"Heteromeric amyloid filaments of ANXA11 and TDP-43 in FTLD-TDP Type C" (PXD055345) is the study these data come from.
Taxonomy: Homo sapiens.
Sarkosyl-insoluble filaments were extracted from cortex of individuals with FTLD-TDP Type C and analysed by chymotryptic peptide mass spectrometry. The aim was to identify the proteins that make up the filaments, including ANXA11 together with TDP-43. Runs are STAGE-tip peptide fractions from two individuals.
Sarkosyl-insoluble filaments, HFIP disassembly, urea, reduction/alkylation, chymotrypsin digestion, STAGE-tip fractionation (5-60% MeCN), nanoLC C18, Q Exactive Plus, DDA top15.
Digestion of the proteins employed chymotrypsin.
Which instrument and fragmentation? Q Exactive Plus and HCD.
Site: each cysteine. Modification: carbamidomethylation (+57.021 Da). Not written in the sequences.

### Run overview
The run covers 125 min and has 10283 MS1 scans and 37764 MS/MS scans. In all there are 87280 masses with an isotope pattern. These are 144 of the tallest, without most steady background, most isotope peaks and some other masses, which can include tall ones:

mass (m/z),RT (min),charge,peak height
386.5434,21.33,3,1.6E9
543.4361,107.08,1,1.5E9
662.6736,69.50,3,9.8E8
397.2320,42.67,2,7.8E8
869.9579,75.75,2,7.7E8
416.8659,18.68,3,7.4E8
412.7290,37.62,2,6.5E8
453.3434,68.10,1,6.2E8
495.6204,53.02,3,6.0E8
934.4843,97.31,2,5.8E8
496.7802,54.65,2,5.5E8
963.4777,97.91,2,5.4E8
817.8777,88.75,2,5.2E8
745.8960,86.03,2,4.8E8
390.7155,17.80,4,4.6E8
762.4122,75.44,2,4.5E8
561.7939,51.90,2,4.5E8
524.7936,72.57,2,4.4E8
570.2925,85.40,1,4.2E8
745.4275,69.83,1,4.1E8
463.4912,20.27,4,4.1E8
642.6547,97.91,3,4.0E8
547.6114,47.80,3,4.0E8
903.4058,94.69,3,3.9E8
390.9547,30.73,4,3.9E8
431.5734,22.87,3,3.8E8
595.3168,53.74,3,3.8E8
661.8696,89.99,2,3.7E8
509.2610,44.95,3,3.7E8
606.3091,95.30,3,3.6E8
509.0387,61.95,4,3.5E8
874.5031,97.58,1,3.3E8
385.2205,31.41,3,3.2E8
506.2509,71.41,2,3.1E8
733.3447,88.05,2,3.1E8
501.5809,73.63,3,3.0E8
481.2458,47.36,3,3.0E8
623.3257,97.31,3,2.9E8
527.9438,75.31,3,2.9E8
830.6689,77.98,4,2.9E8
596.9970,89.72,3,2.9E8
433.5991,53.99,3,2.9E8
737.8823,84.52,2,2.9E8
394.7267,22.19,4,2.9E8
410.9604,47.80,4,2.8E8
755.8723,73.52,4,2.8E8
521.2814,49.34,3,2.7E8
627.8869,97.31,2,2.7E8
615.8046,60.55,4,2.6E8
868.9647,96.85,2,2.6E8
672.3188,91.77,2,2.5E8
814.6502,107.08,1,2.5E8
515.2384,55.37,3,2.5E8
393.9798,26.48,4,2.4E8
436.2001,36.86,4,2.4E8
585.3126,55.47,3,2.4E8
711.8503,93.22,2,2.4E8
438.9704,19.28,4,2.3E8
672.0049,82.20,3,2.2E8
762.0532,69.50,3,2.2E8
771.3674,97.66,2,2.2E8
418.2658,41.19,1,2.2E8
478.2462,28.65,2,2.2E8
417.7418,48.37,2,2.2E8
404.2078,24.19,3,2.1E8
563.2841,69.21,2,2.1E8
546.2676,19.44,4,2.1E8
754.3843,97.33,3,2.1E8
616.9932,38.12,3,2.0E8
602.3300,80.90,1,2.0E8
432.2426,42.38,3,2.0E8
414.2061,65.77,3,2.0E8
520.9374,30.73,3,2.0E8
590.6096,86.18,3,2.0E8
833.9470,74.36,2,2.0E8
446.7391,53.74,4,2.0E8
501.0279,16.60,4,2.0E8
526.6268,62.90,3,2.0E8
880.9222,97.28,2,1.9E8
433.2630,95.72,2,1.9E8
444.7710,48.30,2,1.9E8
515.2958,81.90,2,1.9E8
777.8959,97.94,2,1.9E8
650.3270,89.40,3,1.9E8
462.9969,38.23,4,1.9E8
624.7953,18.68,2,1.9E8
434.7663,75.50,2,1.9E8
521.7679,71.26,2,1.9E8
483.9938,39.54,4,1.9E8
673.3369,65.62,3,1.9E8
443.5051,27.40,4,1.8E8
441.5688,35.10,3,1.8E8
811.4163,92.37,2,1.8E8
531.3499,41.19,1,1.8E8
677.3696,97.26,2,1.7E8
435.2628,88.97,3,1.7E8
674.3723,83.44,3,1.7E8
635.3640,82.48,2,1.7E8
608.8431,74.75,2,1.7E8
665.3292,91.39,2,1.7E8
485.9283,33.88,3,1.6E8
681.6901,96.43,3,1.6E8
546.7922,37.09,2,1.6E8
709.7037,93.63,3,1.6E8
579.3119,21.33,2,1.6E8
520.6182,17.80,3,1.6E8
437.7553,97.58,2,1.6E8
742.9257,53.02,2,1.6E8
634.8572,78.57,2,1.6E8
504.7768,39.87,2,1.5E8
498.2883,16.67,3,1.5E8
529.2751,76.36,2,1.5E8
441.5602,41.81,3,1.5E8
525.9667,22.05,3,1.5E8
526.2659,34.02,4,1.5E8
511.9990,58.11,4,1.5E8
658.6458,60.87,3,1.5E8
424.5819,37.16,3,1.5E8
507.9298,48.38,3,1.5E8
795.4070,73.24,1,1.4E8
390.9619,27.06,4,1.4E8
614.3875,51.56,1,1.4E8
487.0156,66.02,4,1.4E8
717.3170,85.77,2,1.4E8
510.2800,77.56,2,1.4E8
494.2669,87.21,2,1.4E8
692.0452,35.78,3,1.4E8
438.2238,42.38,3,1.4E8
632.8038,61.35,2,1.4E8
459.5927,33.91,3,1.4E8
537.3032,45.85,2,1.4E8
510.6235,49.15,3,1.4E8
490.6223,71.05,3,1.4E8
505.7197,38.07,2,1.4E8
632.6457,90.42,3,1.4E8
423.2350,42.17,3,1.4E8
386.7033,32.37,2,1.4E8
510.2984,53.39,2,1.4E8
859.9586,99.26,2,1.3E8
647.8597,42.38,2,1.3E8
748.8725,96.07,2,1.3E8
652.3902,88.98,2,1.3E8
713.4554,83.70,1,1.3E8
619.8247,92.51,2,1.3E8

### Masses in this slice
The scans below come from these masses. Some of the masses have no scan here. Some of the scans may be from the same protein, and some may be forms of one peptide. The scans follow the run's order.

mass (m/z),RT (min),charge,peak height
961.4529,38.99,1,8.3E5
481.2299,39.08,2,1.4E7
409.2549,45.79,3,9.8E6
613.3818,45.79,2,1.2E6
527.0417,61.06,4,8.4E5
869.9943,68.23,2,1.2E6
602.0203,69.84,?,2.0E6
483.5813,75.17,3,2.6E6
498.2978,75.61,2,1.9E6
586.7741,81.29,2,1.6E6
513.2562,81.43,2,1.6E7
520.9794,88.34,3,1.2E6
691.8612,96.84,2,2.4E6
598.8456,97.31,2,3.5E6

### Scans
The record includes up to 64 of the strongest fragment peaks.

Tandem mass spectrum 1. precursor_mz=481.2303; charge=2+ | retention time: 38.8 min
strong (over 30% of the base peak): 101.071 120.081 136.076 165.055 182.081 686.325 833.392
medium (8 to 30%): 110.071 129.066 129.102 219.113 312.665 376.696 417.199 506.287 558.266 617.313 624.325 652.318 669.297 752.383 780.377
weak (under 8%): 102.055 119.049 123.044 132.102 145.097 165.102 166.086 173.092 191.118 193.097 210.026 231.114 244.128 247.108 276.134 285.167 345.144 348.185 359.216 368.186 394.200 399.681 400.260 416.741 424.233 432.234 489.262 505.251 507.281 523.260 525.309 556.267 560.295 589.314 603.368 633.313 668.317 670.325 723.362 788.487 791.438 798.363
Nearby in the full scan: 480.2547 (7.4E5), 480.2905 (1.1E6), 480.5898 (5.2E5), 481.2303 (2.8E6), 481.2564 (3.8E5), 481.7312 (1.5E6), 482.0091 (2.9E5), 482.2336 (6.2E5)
Fragment annotation: y1 +Y (182.08) | y2 +Y (345.14) | y4 +RG (558.27) | y5 +Q (686.33) | y6 +F (833.39) | y6 2+ (417.20) | b2 +GA (129.07) | b3 +F (276.13) | b5 +QR (560.30) | b6 +G (617.31) | b7 +Y (780.38) | y5-NH3 (669.30) | a2 (101.07) | a7 (752.38) | int(AF-CO) (191.12) | int(AF) (219.11) | int(QR) (285.17) | int(FQR) (432.23) | int(QRGY) (505.25) | imm F (120.08) | imm Y (136.08)
Rank 1: GAFQRGYY
Match probability: 99%
Source protein: ATP synthase F(0) complex subunit f, mitochondrial (ATP5MF, P56134)

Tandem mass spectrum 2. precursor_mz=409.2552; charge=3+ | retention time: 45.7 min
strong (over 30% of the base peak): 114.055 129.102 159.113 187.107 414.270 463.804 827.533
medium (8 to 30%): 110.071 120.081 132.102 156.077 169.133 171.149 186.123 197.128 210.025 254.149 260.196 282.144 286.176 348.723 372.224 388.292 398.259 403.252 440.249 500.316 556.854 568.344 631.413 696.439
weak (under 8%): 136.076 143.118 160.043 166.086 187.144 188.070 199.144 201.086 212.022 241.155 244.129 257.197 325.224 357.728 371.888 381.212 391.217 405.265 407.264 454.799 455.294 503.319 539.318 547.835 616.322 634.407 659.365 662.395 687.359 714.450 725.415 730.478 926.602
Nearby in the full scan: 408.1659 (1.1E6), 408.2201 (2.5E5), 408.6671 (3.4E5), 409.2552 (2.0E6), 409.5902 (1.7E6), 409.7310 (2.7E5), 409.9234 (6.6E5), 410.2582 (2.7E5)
Fragment annotation: y1 +L (132.10) | y2 +K (260.20) | y3 +K (388.29) | y4 +D (503.32) | y5 +K (631.41) | y6 +V (730.48) | y7 +P (827.53) | y7 2+ (414.27) | y8 +V (926.60) | y8 2+ (463.80) | y10 2+ +SV (556.85) | b1 +[Acetyl]-A (114.06) | b2 +S (201.09) | b10 2+ (547.84) | y7-H2O 2+ (405.27) | y8-H2O 2+ (454.80) | y8-NH3 2+ (455.29) | b3-H2O (282.14) | b4-H2O (381.21) | b10-NH3 2+ (539.32) | p-H2O 3+ (403.25) | int(SV-CO) (159.11) | int(VP-CO) (169.13) | int(VV-CO) (171.15) | int(SV) (187.11) | int(VP) (197.13) | int(VV) (199.14) | int(KD) (244.13) | int(KK) (257.20) | int(SVV) (286.18) | int(PVK) (325.22) | int(KDK) (372.22) | int(PVKD) (440.25) | int(KDKK) (500.32) | int(PVKDK) (568.34) | int(PVKDKK) (696.44)
Rank 1: [Acetyl]-ASVVPVKDKKL
Match probability: 99%
Source protein: a variant or close relative of ATP synthase F(0) complex subunit f, mitochondrial (ATP5MF, P56134)

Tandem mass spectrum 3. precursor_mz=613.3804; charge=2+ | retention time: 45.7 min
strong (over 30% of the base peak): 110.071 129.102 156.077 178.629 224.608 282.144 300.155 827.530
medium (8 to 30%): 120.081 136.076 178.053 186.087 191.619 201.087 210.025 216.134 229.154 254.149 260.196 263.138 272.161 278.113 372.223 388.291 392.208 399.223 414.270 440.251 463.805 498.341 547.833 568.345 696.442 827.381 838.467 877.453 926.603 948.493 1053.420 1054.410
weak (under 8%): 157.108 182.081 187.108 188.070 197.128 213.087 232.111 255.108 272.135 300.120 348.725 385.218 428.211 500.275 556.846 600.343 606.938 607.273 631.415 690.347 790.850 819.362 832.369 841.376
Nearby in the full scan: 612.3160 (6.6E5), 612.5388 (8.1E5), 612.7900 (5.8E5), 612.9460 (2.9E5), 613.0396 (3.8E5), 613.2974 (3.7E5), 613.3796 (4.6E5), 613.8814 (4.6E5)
The same neutral mass as scan 2, in a different charge state and at about the same time. The peaks in common include scan 2's b10 2+, y2, y3, y5, y7, y7 2+, y8 and y8 2+.
Fragment annotation: y2 +KL (260.20) | y3 +K (388.29) | y5 +KD (631.42) | y7 +PV (827.53) | y7 2+ (414.27) | y8 +V (926.60) | y8 2+ (463.81) | b2 +[Acetyl]-AS (201.09) | b3 +V (300.16) | b4 +V (399.22) | b8 (838.47) | b10 2+ +KK (547.83) | b3-H2O (282.14) | a3 (272.16) | int(KDK) (372.22) | int(PVKD) (440.25) | int(PVKDK) (568.35) | int(PVKDKK) (696.44)
Rank 1: [Acetyl]-ASVVPVKDKKL
Match probability: 99%
Source protein: a variant or close relative of ATP synthase F(0) complex subunit f, mitochondrial (ATP5MF, P56134)

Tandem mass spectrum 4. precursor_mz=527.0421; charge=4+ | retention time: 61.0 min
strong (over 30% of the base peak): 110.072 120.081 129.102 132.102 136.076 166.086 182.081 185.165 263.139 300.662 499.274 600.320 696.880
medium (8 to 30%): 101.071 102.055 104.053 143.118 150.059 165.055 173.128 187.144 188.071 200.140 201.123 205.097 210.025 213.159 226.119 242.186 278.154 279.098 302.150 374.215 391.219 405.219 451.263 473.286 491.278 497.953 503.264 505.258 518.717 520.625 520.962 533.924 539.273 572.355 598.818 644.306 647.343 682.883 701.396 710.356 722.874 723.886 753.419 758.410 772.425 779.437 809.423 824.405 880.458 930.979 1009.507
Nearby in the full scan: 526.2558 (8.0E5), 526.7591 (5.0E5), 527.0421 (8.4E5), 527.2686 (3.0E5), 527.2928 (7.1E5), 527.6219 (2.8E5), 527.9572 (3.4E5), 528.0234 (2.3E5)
Fragment annotation: y1 +M (150.06) | y2 +K (278.15) | y4 +PQ (503.26) | y5 +P (600.32) | y5 2+ (300.66) | y13 3+ (497.95) | b2 +LK (242.19) | b10 2+ (598.82) | b11 2+ +P (647.34) | b12 2+ +V (696.88) | b13 2+ +L (753.42) | imm Q (101.07) | imm E (102.06) | imm M (104.05)
Rank 1: LKDQELSPREPVLPPQKM
Match probability: 99%
Source protein: NADH dehydrogenase [ubiquinone] 1 beta subcomplex subunit 6 (NDUFB6, O95139)

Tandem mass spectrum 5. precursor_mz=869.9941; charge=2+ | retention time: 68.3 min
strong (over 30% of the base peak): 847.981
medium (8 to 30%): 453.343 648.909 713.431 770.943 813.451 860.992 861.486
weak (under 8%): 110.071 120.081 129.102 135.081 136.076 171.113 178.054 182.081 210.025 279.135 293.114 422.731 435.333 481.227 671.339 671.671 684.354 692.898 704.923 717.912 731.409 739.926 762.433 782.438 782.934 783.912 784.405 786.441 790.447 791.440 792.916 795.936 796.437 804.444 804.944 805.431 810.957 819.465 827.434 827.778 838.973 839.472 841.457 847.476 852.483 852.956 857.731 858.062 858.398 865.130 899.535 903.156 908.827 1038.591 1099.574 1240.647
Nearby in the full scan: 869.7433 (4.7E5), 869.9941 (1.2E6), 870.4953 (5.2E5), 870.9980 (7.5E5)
Fragment annotation: y6 (786.44) | y7 +L (899.54) | y10 2+ +KLR (648.91) | y11 2+ +E (713.43) | y12 2+ +D (770.94) | y13 2+ +P (819.47) | b6 (684.35) | b12 2+ (739.93) | b13 2+ +E (804.44) | y8-NH3 (1038.59) | y11-NH3 2+ (704.92) | y12-NH3 2+ (762.43) | y13-NH3 2+ (810.96) | b12-NH3 2+ (731.41) | b13-NH3 2+ (795.94) | a2 (171.11) | p-H2O 2+ (860.99) | p-NH3 2+ (861.49) | b13-NH3 2+ M+1 (796.44) | b13 2+ M+1 (804.94)
Rank 1: TPDEKLRLQQLREL
Match probability: 99%
Source protein: NADH dehydrogenase [ubiquinone] 1 beta subcomplex subunit 6 (NDUFB6, O95139)

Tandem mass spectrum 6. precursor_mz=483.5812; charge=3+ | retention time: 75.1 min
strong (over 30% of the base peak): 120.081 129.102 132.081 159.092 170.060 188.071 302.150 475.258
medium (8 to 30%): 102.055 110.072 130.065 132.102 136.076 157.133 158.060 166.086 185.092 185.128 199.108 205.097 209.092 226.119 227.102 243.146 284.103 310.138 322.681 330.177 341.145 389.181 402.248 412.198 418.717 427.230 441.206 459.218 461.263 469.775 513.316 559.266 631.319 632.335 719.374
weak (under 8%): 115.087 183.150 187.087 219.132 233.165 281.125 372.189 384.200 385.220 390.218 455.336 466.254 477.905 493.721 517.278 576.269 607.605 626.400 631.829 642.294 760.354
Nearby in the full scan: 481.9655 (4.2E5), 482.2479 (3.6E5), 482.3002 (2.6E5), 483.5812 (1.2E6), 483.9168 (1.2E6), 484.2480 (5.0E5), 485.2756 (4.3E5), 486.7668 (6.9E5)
Fragment annotation: y1 +W (205.10) | y2 +P (302.15) | y3 +S (389.18) | y4 +K (517.28) | y5 +N (631.32) | y6 +E (760.35) | y10 2+ (631.83) | y1-H2O (187.09) | b2-NH3 (284.10) | b3-NH3 (412.20) | b4-NH3 (559.27) | p-NH3 3+ (477.91) | int(NKS) (330.18) | int(ENK) (372.19) | int(NKSP) (427.23) | int(ENKS) (459.22) | imm E (102.06) | imm F (120.08) | imm W (159.09)
Rank 1: WNKFLENKSPW
Match probability: 99%
Source protein: NADH dehydrogenase [ubiquinone] 1 beta subcomplex subunit 6 (NDUFB6, O95139)

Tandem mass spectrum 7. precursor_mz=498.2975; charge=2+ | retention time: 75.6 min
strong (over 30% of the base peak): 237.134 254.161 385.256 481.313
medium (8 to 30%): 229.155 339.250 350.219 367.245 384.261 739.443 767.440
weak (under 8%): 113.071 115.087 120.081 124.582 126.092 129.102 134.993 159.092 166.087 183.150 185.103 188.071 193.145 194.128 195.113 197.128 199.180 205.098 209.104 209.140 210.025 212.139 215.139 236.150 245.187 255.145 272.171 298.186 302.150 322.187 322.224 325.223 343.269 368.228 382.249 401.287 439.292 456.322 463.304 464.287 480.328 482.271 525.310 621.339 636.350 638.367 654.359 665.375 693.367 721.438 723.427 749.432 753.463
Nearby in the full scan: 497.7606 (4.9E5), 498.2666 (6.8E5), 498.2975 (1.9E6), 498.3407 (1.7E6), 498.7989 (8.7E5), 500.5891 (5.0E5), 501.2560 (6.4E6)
Fragment annotation: y2 +PL (229.16) | y7 (753.46) | b6 (654.36) | b7 +L (767.44) | y7-H2O 2+ (368.23) | b6-H2O (636.35) | b7-H2O (749.43) | a2 (215.14) | a7 (739.44)
Rank 1: ELPRGTLPL
Match probability: 35%
Source protein: Protein shisa-7 (SHISA7, A6NL88), if the peptide is right

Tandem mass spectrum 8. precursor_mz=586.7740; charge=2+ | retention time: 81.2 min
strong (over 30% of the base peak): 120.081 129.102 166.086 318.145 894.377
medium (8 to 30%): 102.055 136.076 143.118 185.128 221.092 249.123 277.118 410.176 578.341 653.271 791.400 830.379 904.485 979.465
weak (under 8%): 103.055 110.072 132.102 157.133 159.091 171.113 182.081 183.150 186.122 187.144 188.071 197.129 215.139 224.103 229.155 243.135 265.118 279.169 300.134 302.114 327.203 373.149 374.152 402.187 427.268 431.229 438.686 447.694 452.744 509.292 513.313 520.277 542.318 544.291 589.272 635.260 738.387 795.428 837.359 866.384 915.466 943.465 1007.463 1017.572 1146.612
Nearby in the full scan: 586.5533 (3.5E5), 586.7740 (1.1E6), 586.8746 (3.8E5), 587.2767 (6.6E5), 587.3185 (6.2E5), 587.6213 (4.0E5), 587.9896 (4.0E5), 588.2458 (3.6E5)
Fragment annotation: y1 +F (166.09) | y2 +I (279.17) | y5 +PSG (520.28) | b5 (653.27) | b7 +PS (837.36) | b8 +G (894.38) | b8 2+ (447.69) | b9 +I (1007.46) | b5-CH4SO (589.27) | b5-H2O (635.26) | b7-H2O 2+ (410.18) | b8-CH4SO (830.38) | b8-H2O 2+ (438.69) | b9-CH4SO (943.47) | a8 (866.38) | a9 (979.47) | imm F (120.08)
Rank 1: M[Oxidation]RDFSPSGIF
Match probability: 90%
Source protein: ATP synthase F(0) complex subunit f, mitochondrial (ATP5MF, P56134)

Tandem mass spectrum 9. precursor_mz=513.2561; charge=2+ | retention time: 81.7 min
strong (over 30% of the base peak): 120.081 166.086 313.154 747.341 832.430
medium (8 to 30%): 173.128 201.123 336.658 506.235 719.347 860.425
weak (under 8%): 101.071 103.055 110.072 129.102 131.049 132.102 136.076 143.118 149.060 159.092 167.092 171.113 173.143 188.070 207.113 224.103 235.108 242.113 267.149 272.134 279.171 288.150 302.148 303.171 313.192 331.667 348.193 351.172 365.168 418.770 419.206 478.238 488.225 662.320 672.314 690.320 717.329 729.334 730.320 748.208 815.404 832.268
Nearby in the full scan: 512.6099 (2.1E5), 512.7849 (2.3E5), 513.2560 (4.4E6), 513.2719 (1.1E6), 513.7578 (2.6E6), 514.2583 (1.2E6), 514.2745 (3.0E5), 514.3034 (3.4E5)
Relative to scan 8, this peptide measures about 147.04 Da lighter. The peaks in common include scan 8's y1 and y2. Moved by the same mass: scan 8's b5 to 506.24 (b4 here), b7 to 690.32 (b6 here), b8 to 747.34 (b7 here), b9 to 860.43 (b8 here).
Fragment annotation: y1 +F (166.09) | y2 +I (279.17) | b2 +RD (272.13) | b3 +F (419.21) | b4 +S (506.24) | b5 2+ +P (302.15) | b6 +S (690.32) | b7 +G (747.34) | b8 +I (860.43) | b4-H2O (488.23) | b6-H2O (672.31) | b6-H2O 2+ (336.66) | b7-H2O (729.33) | b7-NH3 (730.32) | b7-H2O 2+ (365.17) | a4 (478.24) | a7 (719.35) | a8 (832.43) | int(GI-CO) (143.12) | int(GI) (171.11) | int(FS-CO) (207.11) | int(PSG-H2O) (224.10) | int(FS) (235.11) | int(PSG) (242.11) | imm F (120.08)
Rank 1: RDFSPSGIF
Match probability: 99%
Source protein: ATP synthase F(0) complex subunit f, mitochondrial (ATP5MF, P56134)

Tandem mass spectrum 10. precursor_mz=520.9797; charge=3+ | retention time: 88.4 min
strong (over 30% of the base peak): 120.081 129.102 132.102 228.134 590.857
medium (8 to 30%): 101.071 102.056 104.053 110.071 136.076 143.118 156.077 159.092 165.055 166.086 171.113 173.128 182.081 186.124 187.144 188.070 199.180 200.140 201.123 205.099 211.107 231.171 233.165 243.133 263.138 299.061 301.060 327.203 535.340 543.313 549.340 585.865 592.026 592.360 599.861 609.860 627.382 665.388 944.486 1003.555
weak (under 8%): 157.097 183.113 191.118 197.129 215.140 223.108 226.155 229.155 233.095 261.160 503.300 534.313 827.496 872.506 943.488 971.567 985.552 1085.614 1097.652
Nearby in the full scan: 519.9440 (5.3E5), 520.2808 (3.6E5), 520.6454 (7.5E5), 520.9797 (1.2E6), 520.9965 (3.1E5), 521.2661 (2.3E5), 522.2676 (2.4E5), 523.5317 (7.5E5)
Fragment annotation: y1 +L (132.10) | y2 +V (231.17) | b2 +IN (228.13) | b3 +V (327.20) | b11 2+ (549.34) | b12 2+ +T (599.86) | b13 2+ +M (665.39) | b2-NH3 (211.11) | b12-H2O 2+ (590.86) | a2 (200.14) | imm M (104.05)
Rank 1: INVKKGSISGITMVL selected as M+1
Match probability: 90%
Source protein: ATP synthase F(0) complex subunit f, mitochondrial (ATP5MF, P56134)

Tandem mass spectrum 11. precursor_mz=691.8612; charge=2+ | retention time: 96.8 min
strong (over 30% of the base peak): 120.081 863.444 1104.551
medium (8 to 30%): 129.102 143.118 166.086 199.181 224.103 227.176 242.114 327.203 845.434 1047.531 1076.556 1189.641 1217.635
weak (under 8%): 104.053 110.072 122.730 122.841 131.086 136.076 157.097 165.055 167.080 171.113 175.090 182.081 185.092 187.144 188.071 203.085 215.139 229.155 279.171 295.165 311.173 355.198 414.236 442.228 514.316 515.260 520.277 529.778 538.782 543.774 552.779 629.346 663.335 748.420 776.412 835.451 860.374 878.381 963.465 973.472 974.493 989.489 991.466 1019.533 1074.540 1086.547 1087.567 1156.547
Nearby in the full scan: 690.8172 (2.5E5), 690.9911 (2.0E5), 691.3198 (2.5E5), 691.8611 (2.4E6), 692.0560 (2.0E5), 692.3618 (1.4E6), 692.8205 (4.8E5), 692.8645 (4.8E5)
Relative to scan 9, this peptide measures about 357.21 Da heavier. Recurring here: scan 9's y1 and y2. Moved by the same mass: scan 9's b2 to 629.35 (b5 here), b3 to 776.41 (b6 here), b4 to 863.44 (b7 here), b6 to 1047.53 (b9 here), b7 to 1104.55 (b10 here).
Fragment annotation: y1 +F (166.09) | y2 +I (279.17) | y5 +PSG (520.28) | y10 (1156.55) | b2 +IL (227.18) | b4 +MR (514.32) | b5 +D (629.35) | b6 +F (776.41) | b7 +S (863.44) | b9 +PS (1047.53) | b10 +G (1104.55) | b10 2+ (552.78) | b11 +I (1217.64) | b7-H2O (845.43) | b9-H2O 2+ (515.26) | b10-H2O (1086.55) | b10-H2O 2+ (543.77) | a2 (199.18) | a6 (748.42) | a7 (835.45) | a9 (1019.53) | a10 (1076.56) | a11 (1189.64) | int(GI-CO) (143.12) | int(SP-CO) (157.10) | int(SP-H2O) (167.08) | int(GI) (171.11) | int(SP) (185.09) | int(PSG-H2O) (224.10) | int(PSG) (242.11) | int(PSGI) (355.20) | imm M (104.05) | imm F (120.08)
Rank 1: ILMRDFSPSGIF
Match probability: 99%
Source protein: ATP synthase F(0) complex subunit f, mitochondrial (ATP5MF, P56134)

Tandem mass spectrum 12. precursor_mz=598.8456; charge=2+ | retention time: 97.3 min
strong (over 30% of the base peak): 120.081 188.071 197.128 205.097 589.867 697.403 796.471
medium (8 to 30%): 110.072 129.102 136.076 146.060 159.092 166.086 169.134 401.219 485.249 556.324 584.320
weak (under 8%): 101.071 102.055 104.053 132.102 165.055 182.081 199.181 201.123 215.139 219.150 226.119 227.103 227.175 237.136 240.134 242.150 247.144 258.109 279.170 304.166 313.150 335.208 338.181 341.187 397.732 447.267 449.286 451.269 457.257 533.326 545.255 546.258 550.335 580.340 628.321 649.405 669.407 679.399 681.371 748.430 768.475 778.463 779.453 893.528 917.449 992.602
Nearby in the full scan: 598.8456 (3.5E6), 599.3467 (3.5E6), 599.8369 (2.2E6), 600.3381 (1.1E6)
Fragment annotation: y1 +W (205.10) | y2 +V (304.17) | y3 +P (401.22) | b2 +VF (247.14) | b4 +TH (485.25) | b5 +V (584.32) | b6 +L (697.40) | b7 +V (796.47) | b8 +P (893.53) | b8 2+ (447.27) | b9 +V (992.60) | b6-H2O (679.40) | b7-H2O (778.46) | a2 (219.15) | a4 (457.26) | a5 (556.32) | a6 (669.41) | a7 (768.48) | int(VP-CO) (169.13) | int(VP) (197.13) | int(HV) (237.14) | int(THV) (338.18) | int(HVLV) (449.29) | int(THVL) (451.27) | imm H (110.07) | imm F (120.08) | imm W (159.09)
Rank 1: VFTHVLVPVW
Match probability: 99%
Source protein: NADH dehydrogenase [ubiquinone] 1 beta subcomplex subunit 6 (NDUFB6, O95139)

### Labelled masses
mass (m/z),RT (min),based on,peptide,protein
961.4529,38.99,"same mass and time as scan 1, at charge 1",GAFQRGYY,ATP5MF
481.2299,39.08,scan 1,GAFQRGYY,ATP5MF
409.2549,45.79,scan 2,[Acetyl]-ASVVPVKDKKL,a variant or close relative of ATP5MF
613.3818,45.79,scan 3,[Acetyl]-ASVVPVKDKKL,a variant or close relative of ATP5MF
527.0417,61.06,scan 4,LKDQELSPREPVLPPQKM,NDUFB6
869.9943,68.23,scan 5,TPDEKLRLQQLREL,NDUFB6
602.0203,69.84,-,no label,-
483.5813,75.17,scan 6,WNKFLENKSPW,NDUFB6
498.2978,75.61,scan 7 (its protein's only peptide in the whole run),ELPRGTLPL (only a guess),"SHISA7, if the peptide is right (rests on one peptide)"
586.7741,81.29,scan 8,M[Oxidation]RDFSPSGIF,ATP5MF
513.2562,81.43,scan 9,RDFSPSGIF,ATP5MF
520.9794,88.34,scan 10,INVKKGSISGITMVL selected as M+1,ATP5MF
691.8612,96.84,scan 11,ILMRDFSPSGIF,ATP5MF
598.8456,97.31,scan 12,VFTHVLVPVW,NDUFB6

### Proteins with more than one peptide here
- Scans 1, 2, 3, 8, 9, 10 and 11: 6 peptides of ATP synthase F(0) complex subunit f, mitochondrial (ATP5MF, P56134) or of its close relatives.
- Scans 4, 5, 6 and 12: 4 peptides of NADH dehydrogenase [ubiquinone] 1 beta subcomplex subunit 6 (NDUFB6, O95139). These scans cover residues 5-18, 23-40, 47-57 and 71-80 of its 128 residues.